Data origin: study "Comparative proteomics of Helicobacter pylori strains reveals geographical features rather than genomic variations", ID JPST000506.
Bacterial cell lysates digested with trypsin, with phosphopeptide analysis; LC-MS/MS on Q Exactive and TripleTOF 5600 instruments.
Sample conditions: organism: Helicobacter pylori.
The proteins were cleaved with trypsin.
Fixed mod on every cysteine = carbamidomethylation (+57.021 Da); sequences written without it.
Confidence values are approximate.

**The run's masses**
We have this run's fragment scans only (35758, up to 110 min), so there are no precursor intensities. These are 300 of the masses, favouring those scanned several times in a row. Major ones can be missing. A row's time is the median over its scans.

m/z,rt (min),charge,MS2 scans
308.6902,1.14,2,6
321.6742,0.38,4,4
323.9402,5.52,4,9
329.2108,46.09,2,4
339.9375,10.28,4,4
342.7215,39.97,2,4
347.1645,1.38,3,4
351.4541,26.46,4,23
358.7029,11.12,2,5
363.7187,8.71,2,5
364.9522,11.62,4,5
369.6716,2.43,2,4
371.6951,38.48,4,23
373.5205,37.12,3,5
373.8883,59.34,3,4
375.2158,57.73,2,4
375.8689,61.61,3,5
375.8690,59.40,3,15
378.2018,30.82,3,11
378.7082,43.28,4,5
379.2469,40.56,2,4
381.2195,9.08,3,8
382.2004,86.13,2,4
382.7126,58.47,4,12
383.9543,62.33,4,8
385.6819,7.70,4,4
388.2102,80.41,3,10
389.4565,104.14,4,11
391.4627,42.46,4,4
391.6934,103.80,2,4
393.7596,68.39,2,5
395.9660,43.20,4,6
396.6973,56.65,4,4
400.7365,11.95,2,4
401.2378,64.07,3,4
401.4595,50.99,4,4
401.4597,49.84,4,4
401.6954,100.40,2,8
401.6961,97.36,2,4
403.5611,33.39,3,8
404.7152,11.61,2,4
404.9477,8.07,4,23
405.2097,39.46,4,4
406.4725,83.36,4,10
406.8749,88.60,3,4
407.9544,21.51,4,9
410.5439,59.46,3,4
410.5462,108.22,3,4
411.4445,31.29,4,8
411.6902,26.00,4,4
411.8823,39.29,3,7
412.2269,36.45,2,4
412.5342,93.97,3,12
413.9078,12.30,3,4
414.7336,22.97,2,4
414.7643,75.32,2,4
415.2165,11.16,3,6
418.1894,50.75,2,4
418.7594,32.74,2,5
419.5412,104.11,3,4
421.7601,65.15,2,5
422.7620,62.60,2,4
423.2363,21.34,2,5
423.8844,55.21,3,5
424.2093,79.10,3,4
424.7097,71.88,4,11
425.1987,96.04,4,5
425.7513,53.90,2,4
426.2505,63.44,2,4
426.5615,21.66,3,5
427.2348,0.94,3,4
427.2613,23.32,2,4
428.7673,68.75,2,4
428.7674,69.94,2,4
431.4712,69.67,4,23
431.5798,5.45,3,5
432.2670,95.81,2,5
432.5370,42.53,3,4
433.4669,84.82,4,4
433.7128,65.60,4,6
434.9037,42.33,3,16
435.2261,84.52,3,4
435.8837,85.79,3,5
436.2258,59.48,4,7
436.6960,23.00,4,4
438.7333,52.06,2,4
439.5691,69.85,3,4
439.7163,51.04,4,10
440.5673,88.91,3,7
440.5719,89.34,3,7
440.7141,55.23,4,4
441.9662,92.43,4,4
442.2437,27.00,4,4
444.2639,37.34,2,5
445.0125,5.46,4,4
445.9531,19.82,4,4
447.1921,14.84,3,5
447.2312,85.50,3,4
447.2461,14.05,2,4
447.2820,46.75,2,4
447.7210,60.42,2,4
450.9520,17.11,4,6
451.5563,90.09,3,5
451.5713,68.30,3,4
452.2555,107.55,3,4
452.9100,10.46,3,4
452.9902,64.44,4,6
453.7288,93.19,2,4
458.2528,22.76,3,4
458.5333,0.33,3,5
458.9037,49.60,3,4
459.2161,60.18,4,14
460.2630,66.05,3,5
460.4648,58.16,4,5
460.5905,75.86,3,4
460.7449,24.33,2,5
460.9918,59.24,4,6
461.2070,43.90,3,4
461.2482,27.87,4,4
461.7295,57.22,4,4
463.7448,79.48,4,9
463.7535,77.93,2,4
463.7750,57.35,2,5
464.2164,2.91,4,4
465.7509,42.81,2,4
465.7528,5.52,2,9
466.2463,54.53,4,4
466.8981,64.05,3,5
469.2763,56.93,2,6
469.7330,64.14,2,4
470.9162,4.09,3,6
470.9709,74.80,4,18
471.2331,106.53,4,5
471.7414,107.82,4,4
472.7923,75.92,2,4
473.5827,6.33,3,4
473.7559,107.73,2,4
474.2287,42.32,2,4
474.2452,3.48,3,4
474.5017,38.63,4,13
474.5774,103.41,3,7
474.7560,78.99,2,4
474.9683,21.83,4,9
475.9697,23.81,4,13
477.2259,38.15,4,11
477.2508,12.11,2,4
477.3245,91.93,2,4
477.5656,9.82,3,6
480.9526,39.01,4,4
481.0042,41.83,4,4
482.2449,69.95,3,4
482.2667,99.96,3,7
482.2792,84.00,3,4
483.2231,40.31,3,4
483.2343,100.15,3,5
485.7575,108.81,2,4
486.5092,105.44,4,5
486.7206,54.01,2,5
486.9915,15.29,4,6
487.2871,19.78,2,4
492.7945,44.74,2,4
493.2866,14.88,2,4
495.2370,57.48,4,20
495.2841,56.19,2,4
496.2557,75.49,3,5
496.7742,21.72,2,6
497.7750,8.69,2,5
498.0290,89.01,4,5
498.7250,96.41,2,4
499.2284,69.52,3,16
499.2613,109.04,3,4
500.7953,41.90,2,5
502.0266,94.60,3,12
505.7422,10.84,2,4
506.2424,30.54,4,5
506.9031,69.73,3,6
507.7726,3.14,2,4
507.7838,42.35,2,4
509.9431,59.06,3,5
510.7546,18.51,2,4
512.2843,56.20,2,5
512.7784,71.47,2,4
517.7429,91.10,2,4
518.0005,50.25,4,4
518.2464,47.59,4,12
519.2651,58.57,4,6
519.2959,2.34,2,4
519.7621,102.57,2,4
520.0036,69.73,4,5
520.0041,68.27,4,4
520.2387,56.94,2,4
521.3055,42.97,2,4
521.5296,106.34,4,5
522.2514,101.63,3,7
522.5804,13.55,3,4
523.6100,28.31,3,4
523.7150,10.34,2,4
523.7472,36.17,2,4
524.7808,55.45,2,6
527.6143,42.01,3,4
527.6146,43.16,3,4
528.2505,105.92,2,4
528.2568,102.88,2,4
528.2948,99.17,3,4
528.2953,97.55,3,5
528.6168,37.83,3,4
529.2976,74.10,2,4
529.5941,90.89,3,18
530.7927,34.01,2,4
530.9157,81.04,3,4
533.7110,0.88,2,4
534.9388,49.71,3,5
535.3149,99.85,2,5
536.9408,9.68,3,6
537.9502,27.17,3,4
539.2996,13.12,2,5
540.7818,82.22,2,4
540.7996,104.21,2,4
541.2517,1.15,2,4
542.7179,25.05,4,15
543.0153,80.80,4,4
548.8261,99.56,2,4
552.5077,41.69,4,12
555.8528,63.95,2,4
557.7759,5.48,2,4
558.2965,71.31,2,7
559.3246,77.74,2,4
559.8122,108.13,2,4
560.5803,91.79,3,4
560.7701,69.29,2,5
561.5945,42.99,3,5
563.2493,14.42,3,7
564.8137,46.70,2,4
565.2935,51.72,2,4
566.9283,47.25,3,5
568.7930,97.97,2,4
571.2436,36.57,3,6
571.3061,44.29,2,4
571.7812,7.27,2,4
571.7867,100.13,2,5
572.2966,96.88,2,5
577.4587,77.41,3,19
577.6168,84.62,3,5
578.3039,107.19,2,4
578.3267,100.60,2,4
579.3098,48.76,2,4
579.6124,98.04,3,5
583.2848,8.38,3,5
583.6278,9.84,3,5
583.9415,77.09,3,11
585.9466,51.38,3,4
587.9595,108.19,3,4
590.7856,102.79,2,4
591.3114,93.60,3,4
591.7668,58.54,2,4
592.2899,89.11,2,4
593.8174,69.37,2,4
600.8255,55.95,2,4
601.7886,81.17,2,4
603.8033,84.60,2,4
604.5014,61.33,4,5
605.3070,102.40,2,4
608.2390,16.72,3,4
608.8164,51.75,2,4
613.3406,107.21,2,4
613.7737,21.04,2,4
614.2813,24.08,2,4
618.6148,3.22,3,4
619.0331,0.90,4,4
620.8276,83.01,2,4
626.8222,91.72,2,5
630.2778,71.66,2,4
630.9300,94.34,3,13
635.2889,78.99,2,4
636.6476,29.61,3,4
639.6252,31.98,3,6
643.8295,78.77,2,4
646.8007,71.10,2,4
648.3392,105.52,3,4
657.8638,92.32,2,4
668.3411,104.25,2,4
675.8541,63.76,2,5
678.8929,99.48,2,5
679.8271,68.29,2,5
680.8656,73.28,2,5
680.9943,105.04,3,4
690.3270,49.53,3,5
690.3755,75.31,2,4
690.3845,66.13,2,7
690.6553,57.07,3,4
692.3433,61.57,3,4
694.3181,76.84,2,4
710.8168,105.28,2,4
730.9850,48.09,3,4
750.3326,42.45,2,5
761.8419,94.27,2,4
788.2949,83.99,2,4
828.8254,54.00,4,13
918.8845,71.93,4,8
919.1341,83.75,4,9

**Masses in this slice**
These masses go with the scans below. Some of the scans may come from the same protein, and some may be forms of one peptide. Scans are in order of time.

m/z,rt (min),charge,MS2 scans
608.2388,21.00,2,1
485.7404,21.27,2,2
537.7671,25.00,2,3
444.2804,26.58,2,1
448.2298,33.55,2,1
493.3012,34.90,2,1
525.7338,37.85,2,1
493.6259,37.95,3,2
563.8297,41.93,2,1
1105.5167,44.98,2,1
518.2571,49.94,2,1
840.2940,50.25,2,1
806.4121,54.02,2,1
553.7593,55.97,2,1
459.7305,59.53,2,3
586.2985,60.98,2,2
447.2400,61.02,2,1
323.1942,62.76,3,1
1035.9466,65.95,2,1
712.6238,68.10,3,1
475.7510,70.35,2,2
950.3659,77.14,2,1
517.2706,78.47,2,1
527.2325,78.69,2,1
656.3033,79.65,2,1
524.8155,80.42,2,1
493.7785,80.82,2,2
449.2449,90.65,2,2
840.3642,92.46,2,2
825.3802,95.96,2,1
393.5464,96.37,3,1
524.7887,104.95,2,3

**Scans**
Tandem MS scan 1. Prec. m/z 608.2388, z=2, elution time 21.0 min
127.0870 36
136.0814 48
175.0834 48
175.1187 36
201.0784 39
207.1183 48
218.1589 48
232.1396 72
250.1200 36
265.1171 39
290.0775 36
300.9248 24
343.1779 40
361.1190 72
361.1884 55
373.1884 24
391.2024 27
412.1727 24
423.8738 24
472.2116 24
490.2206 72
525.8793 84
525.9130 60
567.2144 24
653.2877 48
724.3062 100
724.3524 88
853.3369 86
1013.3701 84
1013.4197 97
Top candidate: AMCEAYEEGR
Posterior probability: 99%
Lower-ranked matches: -
Annotated peaks: 724.3062 is y6+, 1013.4197 is y8+, 853.3369 is y7+, 232.1396 is y2+, 361.1190 is int(CEA), 490.2206 is y4+, 361.1884 is y3+, 175.0834 is a2+, 653.2877 is y5+, 343.1779 is y3-H2O+, 175.1187 is y1+, 290.0775 is int(CE), 472.2116 is y4-H2O+

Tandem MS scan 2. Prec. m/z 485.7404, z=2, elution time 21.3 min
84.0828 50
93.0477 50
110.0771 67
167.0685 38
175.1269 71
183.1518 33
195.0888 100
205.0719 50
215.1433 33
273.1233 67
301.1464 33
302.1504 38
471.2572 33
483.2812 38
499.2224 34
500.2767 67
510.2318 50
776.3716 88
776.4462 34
Top candidate: GHFEPIDR
Posterior probability: 90%
Lower-ranked matches: -
Annotated peaks: 195.0888 is b2+, 776.3716 is y6+, 273.1233 is y2-NH3+, 500.2767 is y4+

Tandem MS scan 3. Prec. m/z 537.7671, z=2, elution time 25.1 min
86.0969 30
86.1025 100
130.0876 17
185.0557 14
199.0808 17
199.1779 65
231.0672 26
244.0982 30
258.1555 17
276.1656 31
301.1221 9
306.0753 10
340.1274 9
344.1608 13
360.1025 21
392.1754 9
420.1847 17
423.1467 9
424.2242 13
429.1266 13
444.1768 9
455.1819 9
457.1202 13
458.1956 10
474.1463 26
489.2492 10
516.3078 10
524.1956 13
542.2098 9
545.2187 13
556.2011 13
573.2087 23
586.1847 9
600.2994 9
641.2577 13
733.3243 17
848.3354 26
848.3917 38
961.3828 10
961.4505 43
Top candidate: ILDDENVEK
Posterior probability: 99%
Lower-ranked matches: -
Annotated peaks: 199.1779 is a2+, 961.4505 is y8+, 276.1656 is y2+, 86.0969 is imm L/I, 474.1463 is int(DDEN), 848.3354 is y7+, 360.1025 is int(DDE), 130.0876 is y1-NH3+, 733.3243 is y6+, 489.2492 is y4+, 600.2994 is y5-H2O+

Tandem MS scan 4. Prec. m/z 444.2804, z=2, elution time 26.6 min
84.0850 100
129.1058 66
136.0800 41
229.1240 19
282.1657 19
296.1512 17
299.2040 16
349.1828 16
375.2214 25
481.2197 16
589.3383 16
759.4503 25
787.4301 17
Top candidate: KGLLTVEK
Posterior probability: 90%
Lower-ranked matches: -
Annotated peaks: 375.2214 is y3+, 759.4503 is y7+, 299.2040 is b3+, 589.3383 is y5+

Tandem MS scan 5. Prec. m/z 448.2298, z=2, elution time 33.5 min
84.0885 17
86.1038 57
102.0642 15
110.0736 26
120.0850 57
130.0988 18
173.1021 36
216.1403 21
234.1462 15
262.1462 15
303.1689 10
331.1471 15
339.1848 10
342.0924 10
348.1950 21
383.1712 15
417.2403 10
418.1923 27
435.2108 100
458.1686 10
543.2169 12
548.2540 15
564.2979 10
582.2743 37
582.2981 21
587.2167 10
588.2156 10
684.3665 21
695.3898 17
Top candidate: EALFSNSK
Posterior probability: 99%
Lower-ranked matches: -
Annotated peaks: 435.2108 is y4+, 120.0850 is imm F, 418.1923 is y4-NH3+, 216.1403 is y2-H2O+, 348.1950 is y3+, 582.2981 is y5+, 695.3898 is y6+, 234.1462 is y2+, 548.2540 is b5+, 339.1848 is y6-H2O++, 564.2979 is y5-H2O+

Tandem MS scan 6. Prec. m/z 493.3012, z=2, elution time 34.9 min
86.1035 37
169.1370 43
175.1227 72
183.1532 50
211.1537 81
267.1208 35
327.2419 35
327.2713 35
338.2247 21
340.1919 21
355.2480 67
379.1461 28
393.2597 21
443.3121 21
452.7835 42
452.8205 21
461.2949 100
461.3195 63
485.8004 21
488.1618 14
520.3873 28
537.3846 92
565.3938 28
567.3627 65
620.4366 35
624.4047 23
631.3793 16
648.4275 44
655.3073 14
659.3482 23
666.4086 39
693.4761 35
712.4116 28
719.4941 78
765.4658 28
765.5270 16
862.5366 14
Top candidate: RVVPIM(+15.99)VR
Posterior probability: 99%
Lower-ranked matches: -
Annotated peaks: 175.1227 is y1+, 355.2480 is b3+, 461.3195 is precursor-CH4SO++, 648.4275 is b6-CH4SO+, 327.2419 is a3+, 565.3938 is b5+, 712.4116 is b6+, 338.2247 is b3-NH3+, 631.3793 is y5+

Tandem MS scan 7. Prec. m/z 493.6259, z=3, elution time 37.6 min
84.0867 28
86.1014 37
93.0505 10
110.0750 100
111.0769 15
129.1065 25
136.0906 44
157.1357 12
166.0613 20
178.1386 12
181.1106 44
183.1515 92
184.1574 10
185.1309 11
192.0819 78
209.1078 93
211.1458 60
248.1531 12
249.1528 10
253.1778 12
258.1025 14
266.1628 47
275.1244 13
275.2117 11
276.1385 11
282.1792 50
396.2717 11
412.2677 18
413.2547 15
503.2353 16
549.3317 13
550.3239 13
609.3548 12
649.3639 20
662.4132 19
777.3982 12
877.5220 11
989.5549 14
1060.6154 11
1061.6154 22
Top candidate: AHPLALVDLHHKK
Posterior probability: 99%
Lower-ranked matches: -
Annotated peaks: 209.1078 is b2+, 282.1792 is int(PLA), 181.1106 is a2+, 662.4132 is y5+, 412.2677 is y3+, 503.2353 is int(DLHH), 989.5549 is y8+, 549.3317 is y4+, 609.3548 is int(PLALVD), 275.2117 is y2+, 1060.6154 is y9+

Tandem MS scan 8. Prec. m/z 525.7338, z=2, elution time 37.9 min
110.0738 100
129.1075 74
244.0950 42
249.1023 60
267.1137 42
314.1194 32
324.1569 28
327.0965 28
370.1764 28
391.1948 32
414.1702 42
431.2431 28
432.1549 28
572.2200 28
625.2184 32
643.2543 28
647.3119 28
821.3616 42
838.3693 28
Top candidate: unknown

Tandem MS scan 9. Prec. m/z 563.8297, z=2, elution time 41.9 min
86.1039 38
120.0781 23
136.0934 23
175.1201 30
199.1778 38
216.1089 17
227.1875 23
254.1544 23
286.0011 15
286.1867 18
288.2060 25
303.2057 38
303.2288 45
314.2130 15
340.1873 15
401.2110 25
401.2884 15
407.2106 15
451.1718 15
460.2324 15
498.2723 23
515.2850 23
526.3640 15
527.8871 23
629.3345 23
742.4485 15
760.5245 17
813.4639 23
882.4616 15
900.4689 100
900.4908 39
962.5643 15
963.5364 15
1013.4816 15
Top candidate: ILSAINPDKR
Posterior probability: 99%
Lower-ranked matches: -
Annotated peaks: 900.4908 is y8+, 199.1778 is a2+, 303.2057 is y2+, 175.1201 is y1+, 401.2110 is y3-NH3+, 498.2723 is y4-NH3+, 515.2850 is y4+, 629.3345 is y5+, 813.4639 is y7+, 286.1867 is y2-NH3+, 314.2130 is b3+, 882.4616 is y8-H2O+, 742.4485 is y6+

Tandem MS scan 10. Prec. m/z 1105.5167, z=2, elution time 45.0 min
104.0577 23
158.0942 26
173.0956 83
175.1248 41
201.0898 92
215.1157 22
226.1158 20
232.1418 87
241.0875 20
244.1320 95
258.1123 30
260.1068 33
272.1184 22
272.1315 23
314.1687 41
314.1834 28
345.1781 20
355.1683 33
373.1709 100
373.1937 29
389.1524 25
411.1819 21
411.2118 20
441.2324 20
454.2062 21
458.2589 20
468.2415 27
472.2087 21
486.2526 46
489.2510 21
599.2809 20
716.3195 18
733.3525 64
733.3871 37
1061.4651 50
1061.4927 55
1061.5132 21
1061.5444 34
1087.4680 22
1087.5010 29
Top candidate: none found

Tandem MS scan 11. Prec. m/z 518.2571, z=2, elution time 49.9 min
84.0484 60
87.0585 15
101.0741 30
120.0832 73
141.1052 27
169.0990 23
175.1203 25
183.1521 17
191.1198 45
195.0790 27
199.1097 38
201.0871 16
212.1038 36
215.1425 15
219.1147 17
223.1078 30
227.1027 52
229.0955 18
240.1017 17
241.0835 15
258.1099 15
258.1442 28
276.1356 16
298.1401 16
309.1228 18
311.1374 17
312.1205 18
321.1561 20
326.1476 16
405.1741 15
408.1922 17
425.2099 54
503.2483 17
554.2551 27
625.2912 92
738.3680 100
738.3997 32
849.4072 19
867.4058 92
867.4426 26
Top candidate: APELAESYR
Posterior probability: 99%
Lower-ranked matches: -
Annotated peaks: 738.3680 is y6+, 867.4058 is y7+, 625.2912 is y5+, 425.2099 is y3+, 227.1027 is int(PE), 199.1097 is int(PE-CO), 141.1052 is a2+, 554.2551 is y4+, 175.1203 is y1+, 169.0990 is b2+, 321.1561 is y2-NH3+, 849.4072 is y7-H2O+, 408.1922 is y3-NH3+, 298.1401 is b3+, 201.0871 is int(AE)

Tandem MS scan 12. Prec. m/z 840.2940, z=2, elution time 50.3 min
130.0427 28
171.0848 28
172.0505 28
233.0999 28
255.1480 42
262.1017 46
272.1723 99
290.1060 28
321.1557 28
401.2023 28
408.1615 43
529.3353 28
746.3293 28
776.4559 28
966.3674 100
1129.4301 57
Top candidate: CTECYGYDDDEPR
Posterior probability: 90%
Lower-ranked matches: -
Annotated peaks: 966.3674 is y8+, 272.1723 is y2+, 1129.4301 is y9+, 255.1480 is y2-NH3+, 401.2023 is y3+

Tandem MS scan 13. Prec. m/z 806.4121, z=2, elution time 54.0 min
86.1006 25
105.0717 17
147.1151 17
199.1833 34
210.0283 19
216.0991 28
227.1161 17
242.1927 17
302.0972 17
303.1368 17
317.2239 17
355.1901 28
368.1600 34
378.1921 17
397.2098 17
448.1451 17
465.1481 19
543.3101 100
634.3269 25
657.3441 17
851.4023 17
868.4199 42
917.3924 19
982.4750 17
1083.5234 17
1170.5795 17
Top candidate: LISQSTNPNNPEGLK
Posterior probability: 99%
Lower-ranked matches: -
Annotated peaks: 543.3101 is y5+, 868.4199 is y8+, 199.1833 is a2+, 216.0991 is int(SQ), 657.3441 is y6+, 1170.5795 is y11+, 147.1151 is y1+, 317.2239 is y3+, 397.2098 is int(PEGL), 851.4023 is y8-NH3+, 982.4750 is y9+, 1083.5234 is y10+

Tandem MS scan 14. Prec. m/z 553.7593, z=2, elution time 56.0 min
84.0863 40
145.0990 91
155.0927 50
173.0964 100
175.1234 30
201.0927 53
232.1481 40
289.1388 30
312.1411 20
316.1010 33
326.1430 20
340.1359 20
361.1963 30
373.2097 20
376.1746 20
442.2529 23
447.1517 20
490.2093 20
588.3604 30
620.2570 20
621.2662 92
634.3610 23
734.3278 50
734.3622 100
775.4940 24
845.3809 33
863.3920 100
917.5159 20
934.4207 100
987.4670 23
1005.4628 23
Top candidate: TAAELMQ(+0.98)EGR
Posterior probability: 98%
Lower-ranked matches: -
Annotated peaks: 173.0964 is b2+, 734.3622 is y6+, 863.3920 is y7+, 934.4207 is y8+, 621.2662 is y5+, 145.0990 is a2+, 201.0927 is int(AE), 232.1481 is y2+, 845.3809 is y7-H2O+, 361.1963 is y3+, 175.1234 is y1+, 987.4670 is y9-H2O+, 1005.4628 is y9+, 447.1517 is int(MQ(+0.98)EG), 490.2093 is y4+

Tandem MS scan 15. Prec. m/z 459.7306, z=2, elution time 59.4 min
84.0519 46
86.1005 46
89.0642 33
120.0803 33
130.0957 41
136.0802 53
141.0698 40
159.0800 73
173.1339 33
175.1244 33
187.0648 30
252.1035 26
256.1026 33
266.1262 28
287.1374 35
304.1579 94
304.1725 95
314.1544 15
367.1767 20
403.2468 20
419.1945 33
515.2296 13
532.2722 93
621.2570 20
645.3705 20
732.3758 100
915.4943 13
Top candidate: GESLLDER
Posterior probability: 99%
Lower-ranked matches: -
Annotated peaks: 732.3758 is y6+, 304.1579 is y2+, 532.2722 is y4+, 159.0800 is a2+, 287.1374 is y2-NH3+, 419.1945 is y3+, 175.1244 is y1+, 256.1026 is b3-H2O+, 187.0648 is b2+, 645.3705 is y5+, 515.2296 is y4-NH3+

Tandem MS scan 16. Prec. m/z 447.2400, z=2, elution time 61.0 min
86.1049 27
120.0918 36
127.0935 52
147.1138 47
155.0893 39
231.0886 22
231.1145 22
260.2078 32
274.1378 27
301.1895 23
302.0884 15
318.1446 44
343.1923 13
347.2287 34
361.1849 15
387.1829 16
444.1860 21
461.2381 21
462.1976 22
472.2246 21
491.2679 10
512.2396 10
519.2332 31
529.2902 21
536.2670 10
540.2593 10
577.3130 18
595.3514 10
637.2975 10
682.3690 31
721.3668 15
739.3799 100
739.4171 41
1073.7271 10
Top candidate: GPGSFTSLK
Posterior probability: 99%
Lower-ranked matches: -
Annotated peaks: 739.3799 is y7+, 147.1138 is y1+, 347.2287 is y3+, 682.3690 is y6+, 577.3130 is y5-H2O+, 361.1849 is y7-H2O++, 721.3668 is y7-H2O+, 595.3514 is y5+

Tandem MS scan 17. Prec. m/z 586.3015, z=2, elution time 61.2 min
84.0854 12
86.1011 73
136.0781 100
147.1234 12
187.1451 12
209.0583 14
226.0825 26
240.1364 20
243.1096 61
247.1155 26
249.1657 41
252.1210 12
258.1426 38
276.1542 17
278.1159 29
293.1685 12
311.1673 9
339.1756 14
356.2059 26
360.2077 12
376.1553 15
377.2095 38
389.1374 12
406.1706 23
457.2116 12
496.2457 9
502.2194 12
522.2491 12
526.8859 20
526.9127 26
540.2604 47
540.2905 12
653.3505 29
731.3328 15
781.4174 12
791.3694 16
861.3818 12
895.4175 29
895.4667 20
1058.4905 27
Top candidate: IYNQIYTEK
Posterior probability: 99%
Lower-ranked matches: -
Annotated peaks: 136.0781 is imm Y, 243.1096 is int(NQ), 540.2604 is y4+, 249.1657 is a2+, 258.1426 is y2-H2O+, 377.2095 is y3+, 278.1159 is int(YN), 653.3505 is y5+, 1058.4905 is y8+, 406.1706 is int(YNQ), 895.4667 is y7+, 276.1542 is y2+, 522.2491 is y4-H2O+, 502.2194 is b4-NH3+, 781.4174 is y6+

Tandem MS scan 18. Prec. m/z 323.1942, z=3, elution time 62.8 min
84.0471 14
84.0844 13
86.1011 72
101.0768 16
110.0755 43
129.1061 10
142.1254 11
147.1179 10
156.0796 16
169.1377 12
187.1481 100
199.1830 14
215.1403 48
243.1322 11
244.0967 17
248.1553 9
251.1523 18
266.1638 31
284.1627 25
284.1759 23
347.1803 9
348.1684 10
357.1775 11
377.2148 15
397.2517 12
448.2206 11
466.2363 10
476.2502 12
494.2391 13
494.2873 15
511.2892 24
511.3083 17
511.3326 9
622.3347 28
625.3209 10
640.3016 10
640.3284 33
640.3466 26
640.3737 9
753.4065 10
Top candidate: TILENLHK
Posterior probability: 99%
Lower-ranked matches: -
Annotated peaks: 187.1481 is a2+, 215.1403 is b2+, 266.1638 is y2-H2O+, 622.3347 is y5-H2O+, 640.3466 is y5+, 511.2892 is y4+, 284.1759 is y2+, 377.2148 is y6++, 494.2873 is y4-NH3+, 84.0471 is imm E-H2O, 494.2391 is int(ENLH), 397.2517 is y3+, 357.1775 is int(LEN), 147.1179 is y1+, 753.4065 is y6+

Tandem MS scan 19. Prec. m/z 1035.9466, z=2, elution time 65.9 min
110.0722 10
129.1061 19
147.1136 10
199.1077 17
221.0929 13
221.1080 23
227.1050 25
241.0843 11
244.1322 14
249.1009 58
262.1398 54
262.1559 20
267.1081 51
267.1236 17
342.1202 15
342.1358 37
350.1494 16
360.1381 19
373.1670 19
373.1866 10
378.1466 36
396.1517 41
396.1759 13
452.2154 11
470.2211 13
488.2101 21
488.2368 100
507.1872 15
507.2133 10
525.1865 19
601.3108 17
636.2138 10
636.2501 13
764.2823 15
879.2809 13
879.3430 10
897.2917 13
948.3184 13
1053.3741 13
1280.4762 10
Top candidate: EHEEEQDSSLNTALPEDK
Posterior probability: 90%
Lower-ranked matches: -
Annotated peaks: 488.2368 is y4+, 249.1009 is b2-H2O+, 262.1398 is y2+, 267.1081 is b2+, 396.1517 is b3+, 378.1466 is b3-H2O+, 227.1050 is int(PE), 525.1865 is b4+, 373.1670 is y3-H2O+, 199.1077 is int(PE-CO), 601.3108 is y5+, 507.1872 is b4-H2O+, 764.2823 is b6-H2O+, 244.1322 is y2-H2O+, 897.2917 is b7+, 879.2809 is b7-H2O+, 1053.3741 is b9-H2O+, 470.2211 is y4-H2O+, 110.0722 is imm H, 636.2138 is b5-H2O+, 1280.4762 is b11-H2O+, 147.1136 is y1+

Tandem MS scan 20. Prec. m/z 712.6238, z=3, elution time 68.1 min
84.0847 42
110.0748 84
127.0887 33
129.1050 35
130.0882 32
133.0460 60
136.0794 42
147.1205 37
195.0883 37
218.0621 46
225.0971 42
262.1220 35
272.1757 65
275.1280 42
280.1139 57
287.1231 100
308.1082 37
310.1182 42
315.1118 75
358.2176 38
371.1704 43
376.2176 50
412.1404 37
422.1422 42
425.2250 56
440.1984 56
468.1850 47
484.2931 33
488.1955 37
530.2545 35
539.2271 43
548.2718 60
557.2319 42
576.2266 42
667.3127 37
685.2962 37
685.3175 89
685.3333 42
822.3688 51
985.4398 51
Top candidate: DSPGCFNAGNMYHHGDGATK
Posterior probability: 90%
Lower-ranked matches: -
Annotated peaks: 315.1118 is int(PGC), 133.0460 is imm C(cam), 548.2718 is y6+, 822.3688 is y8+, 985.4398 is y9+, 376.2176 is y4+, 310.1182 is int(HGD), 422.1422 is int(CFN), 576.2266 is int(PGCFN), 685.3333 is y7+, 358.2176 is y4-H2O+, 667.3127 is y7-H2O+, 530.2545 is y6-H2O+, 129.1050 is y1-H2O+, 130.0882 is y1-NH3+

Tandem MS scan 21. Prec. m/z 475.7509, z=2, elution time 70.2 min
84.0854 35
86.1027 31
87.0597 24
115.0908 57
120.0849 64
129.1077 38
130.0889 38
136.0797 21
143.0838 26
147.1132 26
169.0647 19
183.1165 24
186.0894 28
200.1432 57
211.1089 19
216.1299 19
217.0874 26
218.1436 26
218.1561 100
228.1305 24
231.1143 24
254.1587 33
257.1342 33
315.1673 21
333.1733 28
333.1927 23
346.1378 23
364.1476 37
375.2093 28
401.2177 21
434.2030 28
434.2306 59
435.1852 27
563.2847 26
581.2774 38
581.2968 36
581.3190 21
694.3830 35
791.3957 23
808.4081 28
Top candidate: AANLFTDAK
Posterior probability: 99%
Lower-ranked matches: -
Annotated peaks: 218.1561 is y2+, 434.2306 is y4+, 115.0908 is a2+, 200.1432 is y2-H2O+, 130.0889 is y1-NH3+, 364.1476 is int(FTD), 581.2968 is y5+, 694.3830 is y6+, 257.1342 is b3+, 186.0894 is int(AN), 333.1733 is y3+, 808.4081 is y7+, 375.2093 is int(NLF), 435.1852 is int(FTDA), 563.2847 is y5-H2O+, 147.1132 is y1+, 217.0874 is int(TD), 143.0838 is b2+, 791.3957 is y7-NH3+, 346.1378 is int(FTD-H2O), 315.1673 is y3-H2O+

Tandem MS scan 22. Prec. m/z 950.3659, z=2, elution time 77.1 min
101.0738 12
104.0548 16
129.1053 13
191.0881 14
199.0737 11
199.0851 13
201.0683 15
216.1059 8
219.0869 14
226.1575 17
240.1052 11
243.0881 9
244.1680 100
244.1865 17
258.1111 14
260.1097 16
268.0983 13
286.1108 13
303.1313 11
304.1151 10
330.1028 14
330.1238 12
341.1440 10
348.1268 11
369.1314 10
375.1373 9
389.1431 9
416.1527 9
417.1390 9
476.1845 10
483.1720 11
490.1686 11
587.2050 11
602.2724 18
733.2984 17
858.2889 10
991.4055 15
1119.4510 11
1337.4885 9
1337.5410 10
Top candidate: MSESQSMQEEMQDDPK
Posterior probability: 99%
Lower-ranked matches: -
Annotated peaks: 244.1680 is y2+, 602.2724 is y5+, 226.1575 is y2-H2O+, 733.2984 is y6+, 260.1097 is int(MQ), 104.0548 is imm M, 201.0683 is b2-H2O+, 991.4055 is y8+, 191.0881 is a2+, 219.0869 is b2+, 258.1111 is int(QE), 330.1028 is b3-H2O+, 129.1053 is y1-H2O+, 101.0738 is imm Q, 490.1686 is int(MQDD), 348.1268 is b3+, 1119.4510 is y9+, 303.1313 is int(SQS), 476.1845 is int(SMQE), 304.1151 is int(SES), 1337.5410 is y11+, 375.1373 is int(MQD), 417.1390 is b4-H2O+

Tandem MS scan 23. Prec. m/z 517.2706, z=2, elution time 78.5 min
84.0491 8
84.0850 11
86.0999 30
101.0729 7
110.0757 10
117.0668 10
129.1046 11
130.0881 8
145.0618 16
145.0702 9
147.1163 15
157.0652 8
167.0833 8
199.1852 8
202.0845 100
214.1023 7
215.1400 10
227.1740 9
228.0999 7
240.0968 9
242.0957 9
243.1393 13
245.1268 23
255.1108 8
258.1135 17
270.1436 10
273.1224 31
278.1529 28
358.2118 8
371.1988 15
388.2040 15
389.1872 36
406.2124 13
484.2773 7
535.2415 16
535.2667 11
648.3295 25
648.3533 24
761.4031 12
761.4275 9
Top candidate: SGGAILEQMK
Posterior probability: 99%
Lower-ranked matches: -
Annotated peaks: 202.0845 is b3+, 389.1872 is y3-NH3+, 273.1224 is b4+, 86.0999 is imm L/I, 278.1529 is y2+, 648.3295 is y5+, 245.1268 is a4+, 258.1135 is int(EQ), 145.0618 is b2+, 371.1988 is int(LEQ), 147.1163 is y1+, 388.2040 is y3-H2O+, 243.1393 is int(LE), 406.2124 is y3+, 129.1046 is y1-H2O+, 535.2667 is y4+, 215.1400 is int(LE-CO), 117.0668 is a2+, 761.4275 is y6+, 240.0968 is int(EQ-H2O), 227.1740 is int(IL), 130.0881 is y1-NH3+, 199.1852 is int(IL-CO), 255.1108 is b4-H2O+, 101.0729 is imm Q, 484.2773 is int(ILEQ)

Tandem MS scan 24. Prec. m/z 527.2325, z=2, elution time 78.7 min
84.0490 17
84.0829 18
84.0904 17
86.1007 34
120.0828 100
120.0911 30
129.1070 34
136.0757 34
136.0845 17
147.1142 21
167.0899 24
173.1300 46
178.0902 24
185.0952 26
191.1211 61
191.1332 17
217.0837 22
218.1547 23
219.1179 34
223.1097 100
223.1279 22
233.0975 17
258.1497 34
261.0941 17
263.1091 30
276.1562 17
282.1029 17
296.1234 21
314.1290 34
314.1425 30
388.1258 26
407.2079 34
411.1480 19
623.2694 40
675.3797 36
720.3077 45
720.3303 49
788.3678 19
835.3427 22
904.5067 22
Top candidate: AFDPSEMEK
Posterior probability: 99%
Lower-ranked matches: -
Annotated peaks: 120.0828 is imm F, 191.1211 is a2+, 720.3303 is y6+, 623.2694 is y5+, 219.1179 is b2+, 407.2079 is y3+, 129.1070 is y1-H2O+, 258.1497 is y2-H2O+, 314.1425 is int(PSE), 835.3427 is y7+, 147.1142 is y1+, 296.1234 is int(PSE-H2O), 84.0829 is imm K-NH3, 276.1562 is y2+

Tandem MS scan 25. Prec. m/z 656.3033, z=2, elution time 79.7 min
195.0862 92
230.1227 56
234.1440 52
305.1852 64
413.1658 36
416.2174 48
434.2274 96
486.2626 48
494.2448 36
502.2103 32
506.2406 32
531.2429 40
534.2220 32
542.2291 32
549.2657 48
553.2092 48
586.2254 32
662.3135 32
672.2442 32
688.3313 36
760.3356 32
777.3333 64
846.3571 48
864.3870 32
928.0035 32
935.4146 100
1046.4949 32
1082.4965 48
Top candidate: TQFASDLDEASK
Posterior probability: 99%
Lower-ranked matches: -
Annotated peaks: 935.4146 is y9+, 434.2274 is y4+, 305.1852 is y3+, 777.3333 is y7+, 230.1227 is b2+, 234.1440 is y2+, 416.2174 is y4-H2O+, 549.2657 is y5+, 846.3571 is y8-H2O+, 1082.4965 is y10+, 531.2429 is y5-H2O+, 662.3135 is y6+, 760.3356 is y7-NH3+, 864.3870 is y8+

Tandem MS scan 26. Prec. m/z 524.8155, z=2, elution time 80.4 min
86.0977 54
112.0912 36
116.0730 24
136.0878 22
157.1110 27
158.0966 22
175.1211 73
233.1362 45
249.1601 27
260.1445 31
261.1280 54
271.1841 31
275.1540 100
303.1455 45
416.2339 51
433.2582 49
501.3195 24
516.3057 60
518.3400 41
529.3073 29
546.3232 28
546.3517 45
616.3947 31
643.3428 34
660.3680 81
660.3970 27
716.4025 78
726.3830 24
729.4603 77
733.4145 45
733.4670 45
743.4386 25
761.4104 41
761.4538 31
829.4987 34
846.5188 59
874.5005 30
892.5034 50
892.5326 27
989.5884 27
Top candidate: RYLINTLR
Posterior probability: 99%
Lower-ranked matches: -
Annotated peaks: 729.4603 is y6+, 175.1211 is y1+, 516.3057 is precursor-NH3++, 846.5188 is a7+, 86.0977 is imm L/I, 416.2339 is b3-NH3+, 433.2582 is b3+, 303.1455 is b2-NH3+, 546.3517 is b4+, 761.4104 is b6+, 643.3428 is b5-NH3+, 271.1841 is y2-NH3+, 616.3947 is y5+, 874.5005 is b7+, 529.3073 is b4-NH3+, 660.3970 is b5+, 157.1110 is y1-H2O+, 892.5326 is y7+, 743.4386 is b6-H2O+, 158.0966 is y1-NH3+

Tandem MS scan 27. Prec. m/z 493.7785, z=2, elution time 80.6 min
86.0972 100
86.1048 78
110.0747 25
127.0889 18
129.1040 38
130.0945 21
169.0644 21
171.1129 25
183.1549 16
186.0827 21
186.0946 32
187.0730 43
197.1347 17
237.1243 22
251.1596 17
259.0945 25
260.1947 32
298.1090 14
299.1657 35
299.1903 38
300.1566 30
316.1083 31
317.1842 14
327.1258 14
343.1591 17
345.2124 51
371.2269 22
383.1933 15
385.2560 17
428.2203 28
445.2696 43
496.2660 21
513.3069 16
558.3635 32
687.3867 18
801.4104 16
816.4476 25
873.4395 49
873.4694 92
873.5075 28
Top candidate: IGEEIGQLK
Posterior probability: 99%
Lower-ranked matches: -
Annotated peaks: 86.0972 is imm L/I, 873.4694 is y8+, 445.2696 is y4+, 129.1040 is y1-H2O+, 260.1947 is y2+, 558.3635 is y5+, 300.1566 is b3+, 428.2203 is int(EIGQ), 171.1129 is b2+, 816.4476 is y7+, 371.2269 is y3-NH3+

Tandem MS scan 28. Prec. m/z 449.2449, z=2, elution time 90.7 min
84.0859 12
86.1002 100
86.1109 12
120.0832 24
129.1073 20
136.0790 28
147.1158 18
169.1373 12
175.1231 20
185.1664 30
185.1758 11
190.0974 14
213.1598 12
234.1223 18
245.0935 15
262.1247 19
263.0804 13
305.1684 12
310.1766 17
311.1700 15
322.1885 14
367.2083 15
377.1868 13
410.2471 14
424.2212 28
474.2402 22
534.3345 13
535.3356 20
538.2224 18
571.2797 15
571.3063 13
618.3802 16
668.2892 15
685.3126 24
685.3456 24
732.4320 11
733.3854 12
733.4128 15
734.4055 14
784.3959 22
Top candidate: IVNFGGYK
Posterior probability: 99%
Lower-ranked matches: -
Annotated peaks: 185.1664 is a2+, 424.2212 is y4+, 120.0832 is imm F, 685.3456 is y6+, 784.3959 is y7+, 147.1158 is y1+, 310.1766 is y2+, 367.2083 is y3+, 571.2797 is y5+, 668.2892 is y6-NH3+, 733.3854 is b7-H2O+, 213.1598 is b2+

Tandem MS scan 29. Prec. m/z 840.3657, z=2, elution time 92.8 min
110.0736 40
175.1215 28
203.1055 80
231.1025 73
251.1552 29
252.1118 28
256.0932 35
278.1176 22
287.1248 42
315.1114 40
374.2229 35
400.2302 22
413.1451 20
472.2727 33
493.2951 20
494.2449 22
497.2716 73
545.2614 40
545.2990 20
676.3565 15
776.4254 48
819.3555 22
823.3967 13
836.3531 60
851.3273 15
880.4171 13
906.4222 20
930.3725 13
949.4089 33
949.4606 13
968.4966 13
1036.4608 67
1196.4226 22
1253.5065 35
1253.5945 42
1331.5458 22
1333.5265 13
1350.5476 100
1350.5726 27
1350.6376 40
Top candidate: TEVPGCSLCMGNQAR
Posterior probability: 99%
Lower-ranked matches: -
Annotated peaks: 203.1055 is a2+, 231.1025 is b2+, 1036.4608 is y9+, 836.3531 is y7+, 315.1114 is int(PGC), 545.2614 is y5+, 374.2229 is y3+, 1253.5065 is y11+, 949.4089 is y8+, 175.1215 is y1+, 1350.5726 is y12+, 819.3555 is y7-NH3+, 1333.5265 is y12-NH3+

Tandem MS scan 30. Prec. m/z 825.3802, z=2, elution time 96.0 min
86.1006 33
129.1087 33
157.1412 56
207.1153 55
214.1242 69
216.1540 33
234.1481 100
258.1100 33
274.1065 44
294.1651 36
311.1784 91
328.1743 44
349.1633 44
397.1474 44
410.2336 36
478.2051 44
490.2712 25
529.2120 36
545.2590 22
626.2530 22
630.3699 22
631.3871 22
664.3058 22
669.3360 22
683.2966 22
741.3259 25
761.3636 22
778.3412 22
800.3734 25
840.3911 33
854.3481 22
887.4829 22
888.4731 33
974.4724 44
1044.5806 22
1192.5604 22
Top candidate: ALSGESMPVNVSEN(+0.98)SK
Posterior probability: 98%
Lower-ranked matches: -
Annotated peaks: 234.1481 is y2+, 311.1784 is b4-H2O+, 349.1633 is y3+, 478.2051 is y4+, 974.4724 is y9+, 410.2336 is int(PVNV), 545.2590 is b6+, 778.3412 is y7+, 664.3058 is y6+, 1192.5604 is y11+

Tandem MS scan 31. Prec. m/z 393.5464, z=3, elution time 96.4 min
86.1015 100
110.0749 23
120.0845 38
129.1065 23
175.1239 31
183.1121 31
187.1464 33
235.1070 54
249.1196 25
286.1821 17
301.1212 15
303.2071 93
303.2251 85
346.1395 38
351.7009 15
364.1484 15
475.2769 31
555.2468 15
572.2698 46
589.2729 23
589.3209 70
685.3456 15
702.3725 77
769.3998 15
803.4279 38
Top candidate: LDFTINGDKR
Posterior probability: 99%
Lower-ranked matches: -
Annotated peaks: 303.2071 is y2+, 702.3725 is y6+, 589.3209 is y5+, 572.2698 is y5-NH3+, 120.0845 is imm F, 346.1395 is int(DFT-H2O), 803.4279 is y7+, 175.1239 is y1+, 475.2769 is y4+, 286.1821 is y2-NH3+, 364.1484 is int(DFT), 351.7009 is y6++, 685.3456 is y6-NH3+

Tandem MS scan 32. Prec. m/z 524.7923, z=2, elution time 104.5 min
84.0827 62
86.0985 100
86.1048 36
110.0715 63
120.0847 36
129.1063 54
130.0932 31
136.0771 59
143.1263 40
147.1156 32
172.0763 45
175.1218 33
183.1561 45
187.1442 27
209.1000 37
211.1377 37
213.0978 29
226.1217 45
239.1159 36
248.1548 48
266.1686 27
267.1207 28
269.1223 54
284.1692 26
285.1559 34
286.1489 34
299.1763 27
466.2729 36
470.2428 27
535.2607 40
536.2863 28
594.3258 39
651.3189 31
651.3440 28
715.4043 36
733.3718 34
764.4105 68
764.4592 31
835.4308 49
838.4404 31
Top candidate: NGIGIQVGYK
Posterior probability: 90%
Lower-ranked matches: NGLGIQVGYK - 10%
Annotated peaks (top candidate): 86.0985 is imm L/I, 764.4105 is y7+, 84.0827 is imm K-NH3, 136.0771 is imm Y, 129.1063 is y1-H2O+, 172.0763 is b2+, 594.3258 is y5+, 466.2729 is y4+, 285.1559 is b3+, 147.1156 is y1+, 299.1763 is int(GIQ)

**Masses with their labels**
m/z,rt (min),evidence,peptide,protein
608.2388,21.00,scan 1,AMCEAYEEGR,fabH
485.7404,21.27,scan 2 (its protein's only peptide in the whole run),GHFEPIDR,Restriction endonuclease (A0AAX0RI09) (rests on one peptide)
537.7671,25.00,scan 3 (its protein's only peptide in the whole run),ILDDENVEK,MlaD family protein (A0AAW8XDN6) (rests on one peptide)
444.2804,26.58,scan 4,KGLLTVEK,acnB
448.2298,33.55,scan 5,EALFSNSK,Uncharacterized protein (A0AAD1DBX6)
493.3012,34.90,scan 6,RVVPIM(+15.99)VR,nrdA
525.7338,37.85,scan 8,not assigned,-
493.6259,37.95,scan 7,AHPLALVDLHHKK,ppsA
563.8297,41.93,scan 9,ILSAINPDKR,Methyl-accepting chemotaxis protein (A0A7K1NZ06)
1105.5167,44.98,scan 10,not assigned,-
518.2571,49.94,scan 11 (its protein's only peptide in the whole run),APELAESYR,Uncharacterized protein (A0A3N5D270) (rests on one peptide)
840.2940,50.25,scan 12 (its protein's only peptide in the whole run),CTECYGYDDDEPR,fdx (rests on one peptide)
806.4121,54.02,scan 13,LISQSTNPNNPEGLK,Putative Outer membrane protein (A0A6F8EKS1)
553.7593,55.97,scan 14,TAAELMQ(+0.98)EGR,ureA
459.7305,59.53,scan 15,GESLLDER,cadA
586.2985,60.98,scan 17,IYNQIYTEK,Mechanosensitive ion channel family protein (A0ABD4B8D3)
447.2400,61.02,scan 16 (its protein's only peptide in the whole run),GPGSFTSLK,Universal bacterial protein YeaZ (A0AAX0RJM6) (rests on one peptide)
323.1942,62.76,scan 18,TILENLHK,Uncharacterized protein (A0AAD1DBX6)
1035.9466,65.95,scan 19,EHEEEQDSSLNTALPEDK,Flagellar motor protein (A0A024C633)
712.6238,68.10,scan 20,DSPGCFNAGNMYHHGDGATK,a variant or close relative of hcpC
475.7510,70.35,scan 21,AANLFTDAK,Outer membrane protein (A0ABD7CCJ4)
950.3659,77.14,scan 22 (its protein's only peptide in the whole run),MSESQSMQEEMQDDPK,DUF417 domain-containing protein (A0ABD6HTA9) (rests on one peptide)
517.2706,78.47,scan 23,SGGAILEQMK,valS
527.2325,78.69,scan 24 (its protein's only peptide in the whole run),AFDPSEMEK,Nucleoside triphosphate pyrophosphatase (A0ABD7CDW8) (rests on one peptide)
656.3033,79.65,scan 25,TQFASDLDEASK,atpA
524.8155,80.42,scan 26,RYLINTLR,der
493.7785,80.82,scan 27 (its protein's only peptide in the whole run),IGEEIGQLK,ackA (rests on one peptide)
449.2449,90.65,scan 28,IVNFGGYK,Dentin sialophosphopreproprotein (A0A7K1NZ44)
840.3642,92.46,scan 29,TEVPGCSLCMGNQAR,acnB
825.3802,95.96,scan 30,ALSGESMPVNVSEN(+0.98)SK,cadA
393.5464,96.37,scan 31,LDFTINGDKR,SabA N-terminal extracellular adhesion domain-containing protein (A0AB36KDY2)
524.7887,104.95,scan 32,NGIGIQVGYK,SabA N-terminal extracellular adhesion domain-containing protein (A0AB36KDY2)

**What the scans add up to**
- Scans 4 and 29: 2 peptides of Aconitate hydratase B (acnB, Q9ZL64). These scans cover residues 551-558 and 761-775 of its 852 residues.
- Scans 5 and 18: 2 peptides of Uncharacterized protein (HPATCC43504_01296, A0AAD1DBX6). These scans cover residues 144-151 and 154-161 of its 162 residues.
- Scans 15 and 30: 2 peptides of Cadmium, zinc and cobalt-transporting ATPase (cadA, Q59465). These scans cover residues 230-253 of its 686 residues.
- Scans 31 and 32: 2 peptides of SabA N-terminal extracellular adhesion domain-containing protein (B0X41_03005, A0AB36KDY2). These scans cover residues 203-212 and 530-539 of its 706 residues.